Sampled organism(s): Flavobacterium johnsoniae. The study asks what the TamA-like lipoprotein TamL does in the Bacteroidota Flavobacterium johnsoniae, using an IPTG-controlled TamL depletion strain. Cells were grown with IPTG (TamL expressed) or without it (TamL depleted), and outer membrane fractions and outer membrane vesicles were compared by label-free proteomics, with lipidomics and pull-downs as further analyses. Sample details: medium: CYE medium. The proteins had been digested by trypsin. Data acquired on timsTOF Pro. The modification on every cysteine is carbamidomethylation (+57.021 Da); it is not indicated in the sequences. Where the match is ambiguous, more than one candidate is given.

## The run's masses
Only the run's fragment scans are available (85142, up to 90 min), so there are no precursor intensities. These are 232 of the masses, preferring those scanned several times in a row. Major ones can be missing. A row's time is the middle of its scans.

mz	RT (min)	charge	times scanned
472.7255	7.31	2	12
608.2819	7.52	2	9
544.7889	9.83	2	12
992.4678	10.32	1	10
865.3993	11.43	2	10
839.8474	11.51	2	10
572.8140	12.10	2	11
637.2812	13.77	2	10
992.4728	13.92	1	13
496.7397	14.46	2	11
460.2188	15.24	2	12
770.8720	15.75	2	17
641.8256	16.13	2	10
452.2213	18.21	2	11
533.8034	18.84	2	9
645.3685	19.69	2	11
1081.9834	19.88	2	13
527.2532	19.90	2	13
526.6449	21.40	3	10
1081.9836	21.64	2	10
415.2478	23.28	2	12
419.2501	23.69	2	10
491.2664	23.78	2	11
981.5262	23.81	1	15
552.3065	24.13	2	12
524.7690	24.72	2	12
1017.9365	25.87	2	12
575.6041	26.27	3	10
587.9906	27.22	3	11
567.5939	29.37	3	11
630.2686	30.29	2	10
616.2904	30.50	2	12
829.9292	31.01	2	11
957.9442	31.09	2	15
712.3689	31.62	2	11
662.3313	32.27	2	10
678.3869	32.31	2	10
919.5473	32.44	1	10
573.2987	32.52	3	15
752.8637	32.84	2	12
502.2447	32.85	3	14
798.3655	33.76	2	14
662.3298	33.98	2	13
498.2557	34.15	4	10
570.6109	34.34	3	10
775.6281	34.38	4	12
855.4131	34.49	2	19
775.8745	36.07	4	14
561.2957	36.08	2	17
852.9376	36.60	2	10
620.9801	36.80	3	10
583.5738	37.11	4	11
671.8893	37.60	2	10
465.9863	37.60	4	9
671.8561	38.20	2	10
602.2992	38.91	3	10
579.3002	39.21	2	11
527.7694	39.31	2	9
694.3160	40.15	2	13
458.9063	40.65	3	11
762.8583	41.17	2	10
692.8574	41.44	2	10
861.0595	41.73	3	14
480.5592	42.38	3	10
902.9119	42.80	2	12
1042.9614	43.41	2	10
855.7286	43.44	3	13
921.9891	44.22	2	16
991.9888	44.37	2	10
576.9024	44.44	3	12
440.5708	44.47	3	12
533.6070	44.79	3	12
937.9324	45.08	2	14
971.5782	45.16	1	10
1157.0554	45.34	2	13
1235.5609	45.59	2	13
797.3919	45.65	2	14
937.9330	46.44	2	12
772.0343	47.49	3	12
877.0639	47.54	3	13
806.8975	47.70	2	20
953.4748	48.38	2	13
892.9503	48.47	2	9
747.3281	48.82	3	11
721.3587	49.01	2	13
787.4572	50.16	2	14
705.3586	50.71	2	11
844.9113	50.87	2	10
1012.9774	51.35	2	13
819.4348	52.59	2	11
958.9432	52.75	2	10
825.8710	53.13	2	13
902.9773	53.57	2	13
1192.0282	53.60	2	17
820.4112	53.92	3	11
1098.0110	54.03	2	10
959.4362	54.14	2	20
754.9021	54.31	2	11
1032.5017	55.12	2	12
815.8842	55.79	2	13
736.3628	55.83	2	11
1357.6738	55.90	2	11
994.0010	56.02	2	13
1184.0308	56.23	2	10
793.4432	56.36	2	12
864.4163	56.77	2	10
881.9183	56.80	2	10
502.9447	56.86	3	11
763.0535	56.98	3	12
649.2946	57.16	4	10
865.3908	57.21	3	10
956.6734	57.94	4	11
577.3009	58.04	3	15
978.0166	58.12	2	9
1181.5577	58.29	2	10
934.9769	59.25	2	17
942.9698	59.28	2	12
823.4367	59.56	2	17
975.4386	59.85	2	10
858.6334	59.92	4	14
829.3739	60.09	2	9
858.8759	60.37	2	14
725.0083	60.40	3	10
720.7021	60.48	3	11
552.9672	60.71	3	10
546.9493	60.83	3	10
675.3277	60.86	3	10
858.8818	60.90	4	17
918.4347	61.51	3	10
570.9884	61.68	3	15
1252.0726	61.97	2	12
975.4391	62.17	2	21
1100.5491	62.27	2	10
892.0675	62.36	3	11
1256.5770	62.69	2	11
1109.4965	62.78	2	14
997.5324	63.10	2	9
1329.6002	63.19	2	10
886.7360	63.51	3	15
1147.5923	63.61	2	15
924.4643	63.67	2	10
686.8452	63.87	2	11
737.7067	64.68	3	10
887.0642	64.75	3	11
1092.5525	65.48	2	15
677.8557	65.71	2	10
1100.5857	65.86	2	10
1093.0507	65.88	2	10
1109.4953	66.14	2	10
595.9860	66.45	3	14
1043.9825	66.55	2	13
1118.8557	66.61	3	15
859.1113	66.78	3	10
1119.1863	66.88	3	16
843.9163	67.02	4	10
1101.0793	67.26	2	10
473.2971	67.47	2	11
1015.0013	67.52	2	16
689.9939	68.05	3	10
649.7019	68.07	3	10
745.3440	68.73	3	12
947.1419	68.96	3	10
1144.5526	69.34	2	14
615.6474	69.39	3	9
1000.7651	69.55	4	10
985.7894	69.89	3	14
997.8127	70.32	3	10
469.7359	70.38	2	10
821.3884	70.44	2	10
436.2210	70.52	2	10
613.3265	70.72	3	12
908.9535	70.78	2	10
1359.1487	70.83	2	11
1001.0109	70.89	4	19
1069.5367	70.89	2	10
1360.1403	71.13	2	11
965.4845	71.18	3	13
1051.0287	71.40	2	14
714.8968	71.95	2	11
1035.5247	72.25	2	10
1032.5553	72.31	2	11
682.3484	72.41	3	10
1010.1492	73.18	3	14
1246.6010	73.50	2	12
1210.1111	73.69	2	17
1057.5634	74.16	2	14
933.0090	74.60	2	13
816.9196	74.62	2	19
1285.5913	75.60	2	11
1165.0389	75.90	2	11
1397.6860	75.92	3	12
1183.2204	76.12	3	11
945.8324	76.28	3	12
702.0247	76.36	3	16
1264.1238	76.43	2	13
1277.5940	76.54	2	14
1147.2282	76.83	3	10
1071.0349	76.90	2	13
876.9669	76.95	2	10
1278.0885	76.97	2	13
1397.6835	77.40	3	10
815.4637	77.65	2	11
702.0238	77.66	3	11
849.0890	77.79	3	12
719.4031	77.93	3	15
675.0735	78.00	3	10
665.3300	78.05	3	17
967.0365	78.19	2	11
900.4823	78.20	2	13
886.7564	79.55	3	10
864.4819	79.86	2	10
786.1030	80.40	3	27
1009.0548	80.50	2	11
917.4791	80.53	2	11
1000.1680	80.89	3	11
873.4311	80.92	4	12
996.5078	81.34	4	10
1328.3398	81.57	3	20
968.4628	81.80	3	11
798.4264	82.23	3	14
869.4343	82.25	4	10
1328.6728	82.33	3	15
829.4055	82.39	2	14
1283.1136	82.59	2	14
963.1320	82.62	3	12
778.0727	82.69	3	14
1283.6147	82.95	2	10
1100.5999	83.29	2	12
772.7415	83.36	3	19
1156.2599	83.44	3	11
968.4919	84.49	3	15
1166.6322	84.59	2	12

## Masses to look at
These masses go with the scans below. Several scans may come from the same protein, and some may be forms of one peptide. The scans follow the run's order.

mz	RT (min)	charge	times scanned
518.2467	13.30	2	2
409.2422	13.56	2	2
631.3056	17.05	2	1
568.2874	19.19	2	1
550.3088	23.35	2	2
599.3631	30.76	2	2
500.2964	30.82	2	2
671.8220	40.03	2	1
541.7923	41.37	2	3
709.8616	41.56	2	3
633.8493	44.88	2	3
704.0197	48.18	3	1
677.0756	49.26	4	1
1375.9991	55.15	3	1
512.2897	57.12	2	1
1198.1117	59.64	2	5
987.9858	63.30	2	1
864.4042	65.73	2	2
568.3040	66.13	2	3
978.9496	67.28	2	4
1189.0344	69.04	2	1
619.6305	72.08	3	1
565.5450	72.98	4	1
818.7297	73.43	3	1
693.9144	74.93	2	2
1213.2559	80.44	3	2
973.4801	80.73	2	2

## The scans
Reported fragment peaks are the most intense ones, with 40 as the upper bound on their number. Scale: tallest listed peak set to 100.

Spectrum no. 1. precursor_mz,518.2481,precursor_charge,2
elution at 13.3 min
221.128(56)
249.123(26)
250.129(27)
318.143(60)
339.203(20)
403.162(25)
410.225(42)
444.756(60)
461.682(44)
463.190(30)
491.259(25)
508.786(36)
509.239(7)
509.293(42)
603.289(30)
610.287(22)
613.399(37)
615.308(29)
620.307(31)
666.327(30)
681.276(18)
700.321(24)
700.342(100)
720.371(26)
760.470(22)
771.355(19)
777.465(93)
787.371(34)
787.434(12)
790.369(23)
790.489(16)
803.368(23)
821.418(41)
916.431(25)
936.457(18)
Peak annotations:
603.29,y5
700.34,y6
787.37,y7
249.12,b2
916.43,y8-H2O
318.14,b3-H2O
221.13,a2
509.24,precursor-H2O^2+
Best match: TFSPNQADR - highly likely
Protein: Outer membrane protein beta-barrel domain-containing protein (Fjoh_0072, A5FNV8)

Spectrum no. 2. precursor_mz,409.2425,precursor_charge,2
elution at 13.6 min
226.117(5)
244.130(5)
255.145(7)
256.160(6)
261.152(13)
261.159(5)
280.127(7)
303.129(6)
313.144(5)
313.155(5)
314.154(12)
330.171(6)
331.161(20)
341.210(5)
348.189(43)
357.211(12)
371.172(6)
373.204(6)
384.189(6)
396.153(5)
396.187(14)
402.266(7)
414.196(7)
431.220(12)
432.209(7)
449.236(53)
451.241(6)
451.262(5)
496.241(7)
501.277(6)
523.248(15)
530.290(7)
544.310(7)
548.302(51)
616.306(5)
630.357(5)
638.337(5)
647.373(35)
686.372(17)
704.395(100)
Peak annotations:
261.16,y2
348.19,y3
449.24,y4
548.30,y5
647.37,y6
704.40,y7
244.13,y2-NH3
331.16,y3-NH3
431.22,y4-H2O
432.21,y4-NH3
530.29,y5-H2O
303.13,internal TSN
357.21,internal GVVT
Best match: IGVVTSNK - almost certain
Protein: Small ribosomal subunit protein uS17 (rpsQ, A0A1M5L8M4)

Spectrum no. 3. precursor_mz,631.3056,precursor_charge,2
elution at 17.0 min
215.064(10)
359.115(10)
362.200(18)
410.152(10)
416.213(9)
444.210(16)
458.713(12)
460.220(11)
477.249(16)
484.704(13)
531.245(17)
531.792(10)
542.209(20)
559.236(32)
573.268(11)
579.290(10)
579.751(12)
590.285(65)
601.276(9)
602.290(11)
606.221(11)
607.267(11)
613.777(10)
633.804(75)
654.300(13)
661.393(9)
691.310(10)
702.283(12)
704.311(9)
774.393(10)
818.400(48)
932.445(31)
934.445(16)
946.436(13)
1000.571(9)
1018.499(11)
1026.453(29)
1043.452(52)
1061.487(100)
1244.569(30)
Peak annotations:
362.20,y3
590.29,y5
818.40,y7
932.45,y8
1061.49,y9
531.25,y9^2+
444.21,b4
559.24,b5
573.27,y5-NH3
542.21,b5-NH3
654.30,b6-H2O
416.21,a4
Best match: SIENDINNQSK - almost certain
Protein: Outer membrane protein beta-barrel domain-containing protein (Fjoh_0072, A5FNV8)

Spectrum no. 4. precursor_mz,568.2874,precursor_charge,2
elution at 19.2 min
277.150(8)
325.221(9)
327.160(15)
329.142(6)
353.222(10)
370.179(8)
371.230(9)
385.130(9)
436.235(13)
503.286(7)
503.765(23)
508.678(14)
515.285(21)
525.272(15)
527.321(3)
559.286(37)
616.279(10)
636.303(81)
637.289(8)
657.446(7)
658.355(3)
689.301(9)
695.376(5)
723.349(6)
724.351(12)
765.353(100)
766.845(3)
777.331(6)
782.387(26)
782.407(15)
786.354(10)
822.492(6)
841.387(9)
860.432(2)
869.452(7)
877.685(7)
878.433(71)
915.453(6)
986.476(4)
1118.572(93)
Peak annotations:
436.24,y3
636.30,y5
765.35,y6
878.43,y7
503.77,y8^2+
371.23,b3
860.43,y7-H2O
353.22,b3-H2O
277.15,b5-H2O^2+
559.29,precursor-H2O^2+
Best match: EKIEAENFR - almost certain
Protein: ABC-type multidrug transport system, ATPase and permease component (SAMN05444388_102198, A0A1M5IPG6)

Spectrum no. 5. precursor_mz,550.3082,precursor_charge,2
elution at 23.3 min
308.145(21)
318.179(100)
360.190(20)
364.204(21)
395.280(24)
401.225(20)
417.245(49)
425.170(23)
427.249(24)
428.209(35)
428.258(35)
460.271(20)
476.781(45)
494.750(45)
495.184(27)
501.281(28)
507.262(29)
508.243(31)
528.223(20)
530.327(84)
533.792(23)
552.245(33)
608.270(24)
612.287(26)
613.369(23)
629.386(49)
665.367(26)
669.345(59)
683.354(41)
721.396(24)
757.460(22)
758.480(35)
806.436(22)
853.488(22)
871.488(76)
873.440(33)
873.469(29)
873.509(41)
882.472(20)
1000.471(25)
Peak annotations:
318.18,y3
417.25,y4
530.33,y5
629.39,y6
757.46,y7
871.49,y8
665.37,b6-H2O
Best match: EVNQVLVNGK - almost certain
Protein: Outer membrane receptor proteins, mostly Fe transport (SAMN05444388_113112, A0A1M5UEQ7)

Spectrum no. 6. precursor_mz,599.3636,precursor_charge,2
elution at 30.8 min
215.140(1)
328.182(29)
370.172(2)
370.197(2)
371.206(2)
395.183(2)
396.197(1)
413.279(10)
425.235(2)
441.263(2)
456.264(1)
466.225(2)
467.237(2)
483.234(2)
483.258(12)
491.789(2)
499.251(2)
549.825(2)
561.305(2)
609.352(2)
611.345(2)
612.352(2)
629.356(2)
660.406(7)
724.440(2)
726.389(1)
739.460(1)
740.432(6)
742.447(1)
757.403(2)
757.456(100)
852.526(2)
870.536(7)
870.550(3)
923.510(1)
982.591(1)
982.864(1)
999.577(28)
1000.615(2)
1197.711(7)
Peak annotations:
660.41,y6
757.46,y7
870.54,y8
999.58,y9
549.83,y10^2+
328.18,b3
441.26,b4
609.35,b6
923.51,b9
739.46,y7-H2O
740.43,y7-NH3
852.53,y8-H2O
491.79,y9-NH3^2+
1197.71,precursor
611.35,internal PASNLK
Best match: VVEIPASNLKK - almost certain
Protein: Small ribosomal subunit protein uS8 (rpsH, A5FN07)

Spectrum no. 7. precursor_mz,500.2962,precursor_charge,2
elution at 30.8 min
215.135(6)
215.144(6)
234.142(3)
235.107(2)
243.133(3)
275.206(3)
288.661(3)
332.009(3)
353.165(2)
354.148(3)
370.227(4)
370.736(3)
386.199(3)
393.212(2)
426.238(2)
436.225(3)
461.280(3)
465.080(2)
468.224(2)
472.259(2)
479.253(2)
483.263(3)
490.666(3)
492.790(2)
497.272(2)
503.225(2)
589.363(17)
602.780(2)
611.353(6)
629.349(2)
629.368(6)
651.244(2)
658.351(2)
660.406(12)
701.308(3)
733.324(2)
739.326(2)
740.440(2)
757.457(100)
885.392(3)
Against scan 6, this peptide measures about 198.13 Da lighter. Shared peaks include that scan's y6 and y7. Shifted by that mass: that scan's b4 to 243.13 (b2 here).
Peak annotations:
275.21,y2
589.36,y5
660.41,y6
757.46,y7
243.13,b2
370.23,y7-H2O^2+
393.21,b4-H2O
215.14,a2
386.20,internal ASNL
Best match: EIPASNLKK - highly likely
Protein: Small ribosomal subunit protein uS8 (rpsH, A5FN07)

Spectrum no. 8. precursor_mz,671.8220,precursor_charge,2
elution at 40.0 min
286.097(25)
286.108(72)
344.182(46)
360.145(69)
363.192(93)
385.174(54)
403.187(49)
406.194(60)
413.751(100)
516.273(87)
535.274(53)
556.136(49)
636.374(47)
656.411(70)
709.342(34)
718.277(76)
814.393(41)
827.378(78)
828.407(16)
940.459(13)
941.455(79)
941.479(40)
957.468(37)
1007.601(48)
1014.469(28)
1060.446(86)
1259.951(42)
Peak annotations:
363.19,y3
535.27,y5
827.38,y7
940.46,y8
403.19,b4
516.27,b5
286.11,b3-H2O
385.17,b4-H2O
Best match: DSTVIEYATTDK - highly likely
Protein: Outer membrane receptor proteins, mostly Fe transport (SAMN05444388_113112, A0A1M5UEQ7)

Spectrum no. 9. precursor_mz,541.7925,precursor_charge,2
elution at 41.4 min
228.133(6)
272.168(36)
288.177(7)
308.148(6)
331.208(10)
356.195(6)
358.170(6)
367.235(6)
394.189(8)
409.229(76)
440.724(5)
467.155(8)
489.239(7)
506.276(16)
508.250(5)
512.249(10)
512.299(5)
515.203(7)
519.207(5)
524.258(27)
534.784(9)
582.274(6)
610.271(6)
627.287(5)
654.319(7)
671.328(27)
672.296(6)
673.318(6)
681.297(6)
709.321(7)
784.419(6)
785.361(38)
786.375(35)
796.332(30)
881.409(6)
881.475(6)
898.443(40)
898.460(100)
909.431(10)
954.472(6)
Peak annotations:
272.17,y2
409.23,y3
524.26,y4
671.33,y5
785.36,y6
898.46,y7
506.28,y8^2+
881.41,y7-NH3
440.72,y7-H2O^2+
228.13,internal IN
Best match: ALINFDHPR - almost certain
Protein: Uridine kinase (SAMN05444388_102649, A0A1M5JQT4)

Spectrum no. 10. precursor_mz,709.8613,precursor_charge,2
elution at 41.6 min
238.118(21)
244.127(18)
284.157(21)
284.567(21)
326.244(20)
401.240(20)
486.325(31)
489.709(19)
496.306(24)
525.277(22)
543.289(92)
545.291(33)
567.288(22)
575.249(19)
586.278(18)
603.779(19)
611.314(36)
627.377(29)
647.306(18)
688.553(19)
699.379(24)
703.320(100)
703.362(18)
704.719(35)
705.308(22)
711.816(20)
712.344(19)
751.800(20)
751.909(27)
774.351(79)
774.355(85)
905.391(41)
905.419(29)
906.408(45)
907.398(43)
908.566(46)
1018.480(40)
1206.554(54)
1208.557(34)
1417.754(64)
Peak annotations:
543.29,y5
703.32,y6
774.36,y7
905.39,y8
1018.48,y9
1206.55,y11
603.78,y11^2+
401.24,b4
244.13,y2-NH3
496.31,b5-H2O
Best match: VISTLMACPQGNK - almost certain
Protein: DUF306 domain-containing protein (Fjoh_4623, A5FB06)

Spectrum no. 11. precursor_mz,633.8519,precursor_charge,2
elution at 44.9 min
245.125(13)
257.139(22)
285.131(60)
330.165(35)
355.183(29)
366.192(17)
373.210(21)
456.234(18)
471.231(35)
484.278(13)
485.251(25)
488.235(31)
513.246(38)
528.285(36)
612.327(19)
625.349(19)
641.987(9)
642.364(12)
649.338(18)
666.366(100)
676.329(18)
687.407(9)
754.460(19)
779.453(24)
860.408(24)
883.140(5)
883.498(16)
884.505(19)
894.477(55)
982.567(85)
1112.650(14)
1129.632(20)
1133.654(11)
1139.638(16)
Peak annotations:
528.29,y4
754.46,y6
883.50,y7
982.57,y8
1129.63,y9
285.13,b2
513.25,b4
366.19,b3-H2O
257.14,a2
485.25,a4
484.28,internal ELIQ
Best match: HFVELIQQPR - almost certain
Protein: 6-phosphogluconate dehydrogenase, decarboxylating (Fjoh_4799, A5FAH3)

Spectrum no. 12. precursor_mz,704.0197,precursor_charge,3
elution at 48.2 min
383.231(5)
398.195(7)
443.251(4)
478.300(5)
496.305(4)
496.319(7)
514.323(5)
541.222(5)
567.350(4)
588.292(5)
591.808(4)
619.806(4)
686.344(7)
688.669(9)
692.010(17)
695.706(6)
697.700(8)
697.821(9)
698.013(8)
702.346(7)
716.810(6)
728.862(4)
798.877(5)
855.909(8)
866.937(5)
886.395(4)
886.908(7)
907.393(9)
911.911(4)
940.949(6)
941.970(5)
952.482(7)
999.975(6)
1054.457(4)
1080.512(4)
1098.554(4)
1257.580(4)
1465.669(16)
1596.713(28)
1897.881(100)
Relative to scan 10, the neutral mass is about 691.33 Da heavier. Moved by the same mass: that scan's y7 to 1465.67 (y13 here), y8 to 1596.71 (y14 here), y11 to 1897.88 (y17 here).
Peak annotations:
952.48,y8
697.82,y12^2+
1465.67,y13
1596.71,y14
1897.88,y17
514.32,b5
383.23,b4-H2O
496.32,b5-H2O
698.01,precursor-H2O^3+
Best match: VISTLMACPQGNKEGEFTK - highly likely
Protein: DUF306 domain-containing protein (Fjoh_4623, A5FB06)

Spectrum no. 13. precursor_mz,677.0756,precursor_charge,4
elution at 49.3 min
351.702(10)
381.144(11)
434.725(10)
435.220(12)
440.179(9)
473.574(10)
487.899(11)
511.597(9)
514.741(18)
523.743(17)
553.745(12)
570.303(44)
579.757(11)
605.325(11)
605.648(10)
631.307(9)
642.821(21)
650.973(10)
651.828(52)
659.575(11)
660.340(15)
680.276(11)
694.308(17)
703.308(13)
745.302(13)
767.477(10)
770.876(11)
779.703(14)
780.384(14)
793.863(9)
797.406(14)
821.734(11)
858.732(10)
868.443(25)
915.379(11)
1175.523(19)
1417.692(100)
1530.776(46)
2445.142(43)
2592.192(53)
Peak annotations: -
Best match: unknown

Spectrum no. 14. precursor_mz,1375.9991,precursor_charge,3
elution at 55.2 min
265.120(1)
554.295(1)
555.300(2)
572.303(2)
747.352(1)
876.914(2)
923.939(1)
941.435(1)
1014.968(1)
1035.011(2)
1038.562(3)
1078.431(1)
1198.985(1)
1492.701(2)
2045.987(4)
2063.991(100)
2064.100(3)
Peak annotations: -
Best match: unassigned

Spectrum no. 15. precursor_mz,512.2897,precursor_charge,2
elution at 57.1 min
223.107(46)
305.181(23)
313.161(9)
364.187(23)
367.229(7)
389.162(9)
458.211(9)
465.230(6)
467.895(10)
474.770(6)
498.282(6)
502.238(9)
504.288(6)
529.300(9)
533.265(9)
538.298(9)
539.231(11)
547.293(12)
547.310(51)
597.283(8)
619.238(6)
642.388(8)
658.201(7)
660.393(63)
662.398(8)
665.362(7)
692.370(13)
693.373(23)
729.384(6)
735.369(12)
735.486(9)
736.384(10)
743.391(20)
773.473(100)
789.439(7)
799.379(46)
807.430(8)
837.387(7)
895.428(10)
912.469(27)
Peak annotations:
305.18,y3
547.31,y5
660.39,y6
773.47,y7
364.19,b3
529.30,y5-H2O
642.39,y6-H2O
223.11,a2
Best match: SYLIEITGK - almost certain
Protein: 6-phosphogluconate dehydrogenase, decarboxylating (Fjoh_4799, A5FAH3)

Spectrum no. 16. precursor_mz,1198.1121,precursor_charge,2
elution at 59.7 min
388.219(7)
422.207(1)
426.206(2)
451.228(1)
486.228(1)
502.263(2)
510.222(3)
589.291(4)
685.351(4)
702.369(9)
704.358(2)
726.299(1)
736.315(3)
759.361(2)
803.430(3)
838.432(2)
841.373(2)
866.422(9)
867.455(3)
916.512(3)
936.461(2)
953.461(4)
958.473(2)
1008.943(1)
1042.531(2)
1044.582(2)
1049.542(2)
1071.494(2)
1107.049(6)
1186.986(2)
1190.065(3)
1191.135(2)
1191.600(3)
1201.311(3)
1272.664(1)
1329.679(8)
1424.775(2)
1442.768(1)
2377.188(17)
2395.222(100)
Peak annotations:
388.22,y4
502.26,y5
589.29,y6
702.37,y7
803.43,y8
916.51,y9
1044.58,y10
1272.66,y12
1329.68,y13
1442.77,y14
866.42,b8
953.46,b9
1424.78,y14-H2O
838.43,y16-NH3^2+
685.35,b7-H2O
2395.22,precursor
Best match: ALQSTTTYSIGNNQLTLSNPSGK - almost certain
Protein: DUF306 domain-containing protein (Fjoh_4623, A5FB06)

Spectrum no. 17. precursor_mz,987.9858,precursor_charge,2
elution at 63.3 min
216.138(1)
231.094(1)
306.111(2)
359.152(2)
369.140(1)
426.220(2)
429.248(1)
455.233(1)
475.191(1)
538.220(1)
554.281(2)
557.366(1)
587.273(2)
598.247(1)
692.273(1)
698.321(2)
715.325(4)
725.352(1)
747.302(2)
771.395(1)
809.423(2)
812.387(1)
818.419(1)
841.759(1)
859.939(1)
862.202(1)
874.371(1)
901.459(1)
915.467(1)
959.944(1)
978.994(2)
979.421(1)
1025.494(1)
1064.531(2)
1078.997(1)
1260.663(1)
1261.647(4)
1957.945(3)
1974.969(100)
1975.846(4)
Peak annotations:
426.22,y3
554.28,y4
901.46,y7
1064.53,y8
1260.66,y10
359.15,b4
587.27,b6
715.33,b7
812.39,b8
978.99,precursor-H2O^2+
1974.97,precursor
Best match: AGETIDQPVYSFIQHNR - highly likely
Protein: Uridine kinase (SAMN05444388_102649, A0A1M5JQT4)

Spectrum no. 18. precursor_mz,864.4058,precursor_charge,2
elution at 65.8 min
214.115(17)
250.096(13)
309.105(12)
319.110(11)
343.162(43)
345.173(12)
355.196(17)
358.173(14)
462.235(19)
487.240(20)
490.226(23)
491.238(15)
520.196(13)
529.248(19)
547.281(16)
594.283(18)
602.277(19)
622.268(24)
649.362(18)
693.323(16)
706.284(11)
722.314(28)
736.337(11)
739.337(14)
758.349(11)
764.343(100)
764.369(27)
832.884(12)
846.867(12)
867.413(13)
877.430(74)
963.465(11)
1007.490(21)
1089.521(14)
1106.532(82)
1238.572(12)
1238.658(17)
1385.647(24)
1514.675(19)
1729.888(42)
Peak annotations:
1238.57,y12
1385.65,y13
693.32,y13^2+
343.16,b3
490.23,b4
877.43,y8-H2O
1106.53,y11-H2O
462.24,a4
Best match: ENVFNAASTNQFSGNK - about even
Protein: Outer membrane protein beta-barrel domain-containing protein (Fjoh_0072, A5FNV8), if the peptide is right

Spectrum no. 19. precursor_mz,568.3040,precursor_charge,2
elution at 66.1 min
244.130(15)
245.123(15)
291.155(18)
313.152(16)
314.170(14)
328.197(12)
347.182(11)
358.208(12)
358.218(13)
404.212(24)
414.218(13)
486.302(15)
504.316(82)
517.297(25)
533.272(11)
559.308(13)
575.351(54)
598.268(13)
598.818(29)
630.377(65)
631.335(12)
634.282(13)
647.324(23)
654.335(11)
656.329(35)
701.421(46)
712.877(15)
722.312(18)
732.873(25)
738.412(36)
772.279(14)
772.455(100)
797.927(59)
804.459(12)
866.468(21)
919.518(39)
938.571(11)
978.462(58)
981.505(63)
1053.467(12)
Peak annotations:
404.21,y3
517.30,y4
630.38,y5
701.42,y6
772.46,y7
919.52,y8
Best match: TDFAALLQEK - almost certain
Protein: Nicotinate-nucleotide--dimethylbenzimidazole phosphoribosyltransferase (cobT, A0A1M5KGD9)

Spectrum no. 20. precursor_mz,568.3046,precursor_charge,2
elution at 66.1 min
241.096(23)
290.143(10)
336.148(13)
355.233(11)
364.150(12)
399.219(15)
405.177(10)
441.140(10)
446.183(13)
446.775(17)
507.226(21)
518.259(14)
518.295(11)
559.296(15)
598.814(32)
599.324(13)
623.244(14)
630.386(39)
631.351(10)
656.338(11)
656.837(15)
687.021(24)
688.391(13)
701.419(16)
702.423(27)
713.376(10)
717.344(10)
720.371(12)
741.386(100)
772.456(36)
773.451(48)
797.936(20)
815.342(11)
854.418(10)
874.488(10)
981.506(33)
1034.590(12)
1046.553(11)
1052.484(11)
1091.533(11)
The same precursor as scan 19 and at about the same time. Recurring here: that scan's y5, y6 and y7.
Peak annotations:
630.39,y5
701.42,y6
772.46,y7
364.15,b3
559.30,precursor-H2O^2+
Best match: TDFAALLQEK - highly likely
Protein: Nicotinate-nucleotide--dimethylbenzimidazole phosphoribosyltransferase (cobT, A0A1M5KGD9)

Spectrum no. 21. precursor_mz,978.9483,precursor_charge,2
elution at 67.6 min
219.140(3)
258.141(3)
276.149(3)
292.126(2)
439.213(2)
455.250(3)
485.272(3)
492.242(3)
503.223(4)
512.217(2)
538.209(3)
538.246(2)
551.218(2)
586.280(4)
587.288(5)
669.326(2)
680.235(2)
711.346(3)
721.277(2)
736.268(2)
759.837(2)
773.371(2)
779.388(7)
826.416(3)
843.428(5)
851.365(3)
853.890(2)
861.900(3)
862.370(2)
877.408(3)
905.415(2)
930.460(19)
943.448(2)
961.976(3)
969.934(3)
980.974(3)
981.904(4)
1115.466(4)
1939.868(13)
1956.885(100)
Peak annotations:
439.21,y3
586.28,y4
843.43,y7
930.46,y8
861.90,y16^2+
905.42,y17^2+
292.13,b3
512.22,b5
258.14,y2-H2O
551.22,b6-H2O
969.93,precursor-H2O^2+
1956.89,precursor
Best match: FSGYGGCNAISGSIFYEK - highly likely
Protein: DUF306 domain-containing protein (Fjoh_4623, A5FB06)

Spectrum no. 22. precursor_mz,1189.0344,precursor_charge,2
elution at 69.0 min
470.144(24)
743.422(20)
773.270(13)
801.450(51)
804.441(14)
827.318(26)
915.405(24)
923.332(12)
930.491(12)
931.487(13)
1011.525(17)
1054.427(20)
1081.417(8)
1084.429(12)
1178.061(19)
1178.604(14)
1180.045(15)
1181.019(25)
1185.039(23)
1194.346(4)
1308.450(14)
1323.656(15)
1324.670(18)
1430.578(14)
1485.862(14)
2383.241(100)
Peak annotations:
801.45,y7
930.49,y8
1323.66,y11
1054.43,b10
923.33,b9-H2O
1430.58,b13-NH3
1180.05,precursor-H2O^2+
931.49,y8 isotope
1324.67,y11 isotope
Best match: NTSDSYSADIEYTEPITDSLR - about even
Protein: Outer membrane receptor proteins, mostly Fe transport (SAMN05444388_113112, A0A1M5UEQ7), if the peptide is right

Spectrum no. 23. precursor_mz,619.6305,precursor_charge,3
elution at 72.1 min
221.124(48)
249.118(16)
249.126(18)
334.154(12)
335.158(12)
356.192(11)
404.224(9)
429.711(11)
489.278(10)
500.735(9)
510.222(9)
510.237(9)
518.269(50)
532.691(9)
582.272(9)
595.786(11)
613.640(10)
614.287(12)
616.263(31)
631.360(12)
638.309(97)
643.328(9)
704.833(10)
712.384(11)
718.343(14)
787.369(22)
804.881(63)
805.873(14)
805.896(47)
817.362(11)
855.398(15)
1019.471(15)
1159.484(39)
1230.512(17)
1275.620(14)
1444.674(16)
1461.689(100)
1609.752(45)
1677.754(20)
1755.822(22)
Peak annotations:
489.28,y4
718.34,y6
855.40,y7
1275.62,y11
638.31,y11^2+
1461.69,y12
804.88,y13^2+
1755.82,y14
249.13,b2
582.27,b4
500.74,y8-H2O^2+
1444.67,y12-NH3
334.15,internal FW
Best match: TFFWSGLYHNDLNSR - almost certain
Protein: Sugar or nucleoside kinase, ribokinase family (SAMN05444388_101810, A0A1M5HDD8)

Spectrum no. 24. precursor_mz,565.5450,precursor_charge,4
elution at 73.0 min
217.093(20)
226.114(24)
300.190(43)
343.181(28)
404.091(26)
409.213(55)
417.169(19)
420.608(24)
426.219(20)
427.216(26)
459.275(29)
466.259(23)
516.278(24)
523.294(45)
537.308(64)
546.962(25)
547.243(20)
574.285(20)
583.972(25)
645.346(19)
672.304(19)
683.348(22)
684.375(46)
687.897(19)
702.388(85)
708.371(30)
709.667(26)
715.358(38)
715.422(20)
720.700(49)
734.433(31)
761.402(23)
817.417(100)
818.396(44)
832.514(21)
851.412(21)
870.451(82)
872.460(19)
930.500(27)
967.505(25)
Peak annotations:
459.28,y4
574.29,y5
702.39,y6
817.42,y7
409.21,y7^2+
930.50,y8
687.90,y12^2+
720.70,y20^3+
684.38,y6-H2O
343.18,y6-NH3^2+
Best match: VNGGFEHSGLFALIDKDGNIR - highly likely
Protein: Electron transport protein SCO1/SenC (Fjoh_1663, A5FJC0)

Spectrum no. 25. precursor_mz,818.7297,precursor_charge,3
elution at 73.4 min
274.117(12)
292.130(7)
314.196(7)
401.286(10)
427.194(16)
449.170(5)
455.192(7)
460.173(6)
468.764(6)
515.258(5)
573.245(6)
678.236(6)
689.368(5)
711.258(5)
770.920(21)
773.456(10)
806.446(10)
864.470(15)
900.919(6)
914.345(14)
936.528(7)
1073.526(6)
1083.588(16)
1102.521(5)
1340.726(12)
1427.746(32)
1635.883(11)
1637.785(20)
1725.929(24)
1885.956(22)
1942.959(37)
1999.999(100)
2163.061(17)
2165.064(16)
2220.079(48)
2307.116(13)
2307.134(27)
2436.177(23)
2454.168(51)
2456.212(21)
Relative to scan 21, the neutral mass is about 497.29 Da heavier. Shared peaks include that scan's b3. Shifted by that mass: that scan's y4 to 1083.59 (y8 here), y7 to 1340.73 (y11 here), y8 to 1427.75 (y12 here).
Peak annotations:
401.29,y3
773.46,y6
936.53,y7
468.76,y7^2+
1083.59,y8
1340.73,y11
1427.75,y12
770.92,y13^2+
806.45,y14^2+
1725.93,y15
1885.96,y16
1942.96,y17
2000.00,y18
2163.06,y19
2220.08,y20
2307.12,y21
292.13,b3
455.19,b4
914.35,b9
314.20,y5-NH3^2+
1073.53,y19-NH3^2+
274.12,b3-H2O
711.26,b7-H2O
Best match: FSGYGGCNAISGSIFYEKDLLR - almost certain
Protein: DUF306 domain-containing protein (Fjoh_4623, A5FB06)

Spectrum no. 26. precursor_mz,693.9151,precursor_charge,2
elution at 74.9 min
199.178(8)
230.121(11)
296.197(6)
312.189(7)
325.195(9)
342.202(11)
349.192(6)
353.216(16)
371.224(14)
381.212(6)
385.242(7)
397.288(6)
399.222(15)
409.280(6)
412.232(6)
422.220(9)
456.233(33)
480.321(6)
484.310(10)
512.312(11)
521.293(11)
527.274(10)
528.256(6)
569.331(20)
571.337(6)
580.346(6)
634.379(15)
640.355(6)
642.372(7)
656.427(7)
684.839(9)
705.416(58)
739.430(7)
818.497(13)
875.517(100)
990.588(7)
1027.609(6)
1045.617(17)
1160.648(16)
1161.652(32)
Peak annotations:
422.22,y4
521.29,y5
634.38,y6
705.42,y7
353.22,y7^2+
818.50,y8
875.52,y9
1045.62,y11
1160.65,y12
342.20,b3
399.22,b4
512.31,b5
569.33,b6
1027.61,y11-H2O
381.21,b4-H2O
199.18,a2
484.31,a5
Best match: ILN(+0.98)GLGIAIVSTSK - almost certain
Protein: Small ribosomal subunit protein uS8 (rpsH, A5FN07)

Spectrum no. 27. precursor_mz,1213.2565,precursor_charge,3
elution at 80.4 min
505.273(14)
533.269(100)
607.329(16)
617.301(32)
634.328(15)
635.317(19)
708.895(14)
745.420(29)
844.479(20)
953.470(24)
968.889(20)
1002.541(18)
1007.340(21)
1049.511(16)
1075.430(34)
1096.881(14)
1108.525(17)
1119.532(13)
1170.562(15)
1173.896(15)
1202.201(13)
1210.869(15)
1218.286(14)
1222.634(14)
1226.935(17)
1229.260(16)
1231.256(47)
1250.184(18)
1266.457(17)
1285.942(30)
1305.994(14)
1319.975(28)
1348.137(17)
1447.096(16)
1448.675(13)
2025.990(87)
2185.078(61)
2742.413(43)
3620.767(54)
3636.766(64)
Peak annotations:
745.42,y7
844.48,y8
2025.99,y19
533.27,b5
634.33,b6
1108.53,b10
617.30,b6-NH3
505.27,a5
Best match: NSALFTPVDYFAQSAGPTQFTSDANYVLVSNNAK - about even
Protein: Outer membrane protein beta-barrel domain-containing protein (Fjoh_0072, A5FNV8), if the peptide is right

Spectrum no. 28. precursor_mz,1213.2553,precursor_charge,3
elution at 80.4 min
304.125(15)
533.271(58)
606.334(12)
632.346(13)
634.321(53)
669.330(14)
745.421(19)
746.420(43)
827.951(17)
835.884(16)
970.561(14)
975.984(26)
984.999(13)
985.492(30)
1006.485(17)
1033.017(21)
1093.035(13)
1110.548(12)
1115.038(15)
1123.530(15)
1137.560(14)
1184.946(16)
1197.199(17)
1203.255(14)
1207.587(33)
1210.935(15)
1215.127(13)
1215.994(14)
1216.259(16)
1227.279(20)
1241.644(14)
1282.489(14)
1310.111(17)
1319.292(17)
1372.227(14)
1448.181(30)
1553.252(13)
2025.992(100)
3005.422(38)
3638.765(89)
Peak annotations:
632.35,y6
745.42,y7
985.00,y18^2+
2025.99,y19
1553.25,y29^2+
533.27,b5
634.32,b6
975.98,y18-H2O^2+
1207.59,precursor-NH3^3+
Best match: NSALFTPVDYFAQSAGPTQFTSDANYVLVSNNAK - about even
Protein: Outer membrane protein beta-barrel domain-containing protein (Fjoh_0072, A5FNV8), if the peptide is right

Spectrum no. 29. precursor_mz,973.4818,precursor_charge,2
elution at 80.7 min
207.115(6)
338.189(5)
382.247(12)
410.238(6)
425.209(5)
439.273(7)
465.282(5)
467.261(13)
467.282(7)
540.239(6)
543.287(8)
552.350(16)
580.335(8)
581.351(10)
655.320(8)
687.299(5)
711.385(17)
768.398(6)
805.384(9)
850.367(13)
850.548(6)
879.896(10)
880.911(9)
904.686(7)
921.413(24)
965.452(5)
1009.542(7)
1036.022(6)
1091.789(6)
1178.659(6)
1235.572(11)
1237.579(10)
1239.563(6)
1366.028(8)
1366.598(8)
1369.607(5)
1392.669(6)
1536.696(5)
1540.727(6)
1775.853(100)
Peak annotations:
425.21,y3
540.24,y4
687.30,y5
850.37,y6
921.41,y7
1235.57,y10
1366.60,y11
1536.70,y13
1775.85,y16
410.24,b5
467.26,b6
580.34,b7
711.39,b8
879.90,y16-NH3^2+
552.35,a7
Best match: GLPAAGLMNSLAYFDSYR - almost certain
Protein: 6-phosphogluconate dehydrogenase, decarboxylating (Fjoh_4799, A5FAH3)

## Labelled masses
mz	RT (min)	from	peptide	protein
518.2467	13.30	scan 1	TFSPNQADR	Outer membrane protein beta-barrel domain-containing protein (A5FNV8)
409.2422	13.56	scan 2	IGVVTSNK	rpsQ
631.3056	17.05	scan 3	SIENDINNQSK	Outer membrane protein beta-barrel domain-containing protein (A5FNV8)
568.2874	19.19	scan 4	EKIEAENFR	ABC-type multidrug transport system, ATPase and permease component (A0A1M5IPG6)
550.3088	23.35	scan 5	EVNQVLVNGK	Outer membrane receptor proteins, mostly Fe transport (A0A1M5UEQ7)
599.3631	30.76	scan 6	VVEIPASNLKK	rpsH
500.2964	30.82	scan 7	EIPASNLKK	rpsH
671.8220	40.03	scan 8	DSTVIEYATTDK	Outer membrane receptor proteins, mostly Fe transport (A0A1M5UEQ7)
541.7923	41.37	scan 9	ALINFDHPR	Uridine kinase (A0A1M5JQT4)
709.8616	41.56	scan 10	VISTLMACPQGNK	DUF306 domain-containing protein (A5FB06)
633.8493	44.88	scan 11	HFVELIQQPR	6-phosphogluconate dehydrogenase, decarboxylating (A5FAH3)
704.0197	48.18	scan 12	VISTLMACPQGNKEGEFTK	DUF306 domain-containing protein (A5FB06)
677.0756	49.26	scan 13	unknown	-
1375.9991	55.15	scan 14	unknown	-
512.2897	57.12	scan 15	SYLIEITGK	6-phosphogluconate dehydrogenase, decarboxylating (A5FAH3)
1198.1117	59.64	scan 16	ALQSTTTYSIGNNQLTLSNPSGK	DUF306 domain-containing protein (A5FB06)
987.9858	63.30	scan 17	AGETIDQPVYSFIQHNR	Uridine kinase (A0A1M5JQT4)
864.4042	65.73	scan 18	ENVFNAASTNQFSGNK (uncertain)	Outer membrane protein beta-barrel domain-containing protein (A5FNV8), if the peptide is right
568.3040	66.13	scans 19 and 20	TDFAALLQEK	cobT
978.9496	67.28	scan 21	FSGYGGCNAISGSIFYEK	DUF306 domain-containing protein (A5FB06)
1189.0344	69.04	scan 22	NTSDSYSADIEYTEPITDSLR (uncertain)	Outer membrane receptor proteins, mostly Fe transport (A0A1M5UEQ7), if the peptide is right
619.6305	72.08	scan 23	TFFWSGLYHNDLNSR	Sugar or nucleoside kinase, ribokinase family (A0A1M5HDD8)
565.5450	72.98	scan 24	VNGGFEHSGLFALIDKDGNIR	Electron transport protein SCO1/SenC (A5FJC0)
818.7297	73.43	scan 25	FSGYGGCNAISGSIFYEKDLLR	DUF306 domain-containing protein (A5FB06)
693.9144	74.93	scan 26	ILN(+0.98)GLGIAIVSTSK	rpsH
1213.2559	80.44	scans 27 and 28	NSALFTPVDYFAQSAGPTQFTSDANYVLVSNNAK (uncertain)	Outer membrane protein beta-barrel domain-containing protein (A5FNV8), if the peptide is right
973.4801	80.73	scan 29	GLPAAGLMNSLAYFDSYR	6-phosphogluconate dehydrogenase, decarboxylating (A5FAH3)

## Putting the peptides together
- Scans 1 and 3: 2 peptides of Outer membrane protein beta-barrel domain-containing protein (Fjoh_0072, A5FNV8). These scans cover residues 102-112 and 273-281 of its 658 residues. Scans 18, 27 and 28 may belong here too.
- Scans 5 and 8: 2 peptides of Outer membrane receptor proteins, mostly Fe transport (SAMN05444388_113112, A0A1M5UEQ7). These scans cover residues 51-62 and 172-181 of its 920 residues. Scan 22 may belong here too.
- Scans 6, 7 and 26: 3 peptides of Small ribosomal subunit protein uS8 (rpsH, A5FN07). These scans cover residues 23-33 and 97-110 of its 132 residues.
- Scans 9 and 17: 2 peptides of Uridine kinase (SAMN05444388_102649, A0A1M5JQT4). These scans cover residues 51-59 and 75-91 of its 202 residues.
- Scans 10, 12, 16, 21 and 25: 5 peptides of DUF306 domain-containing protein (Fjoh_4623, A5FB06). These scans cover residues 183-204 and 208-249 of its 257 residues.
- Scans 11, 15 and 29: 3 peptides of 6-phosphogluconate dehydrogenase, decarboxylating (Fjoh_4799, A5FAH3). These scans cover residues 60-69, 230-238 and 416-433 of its 469 residues.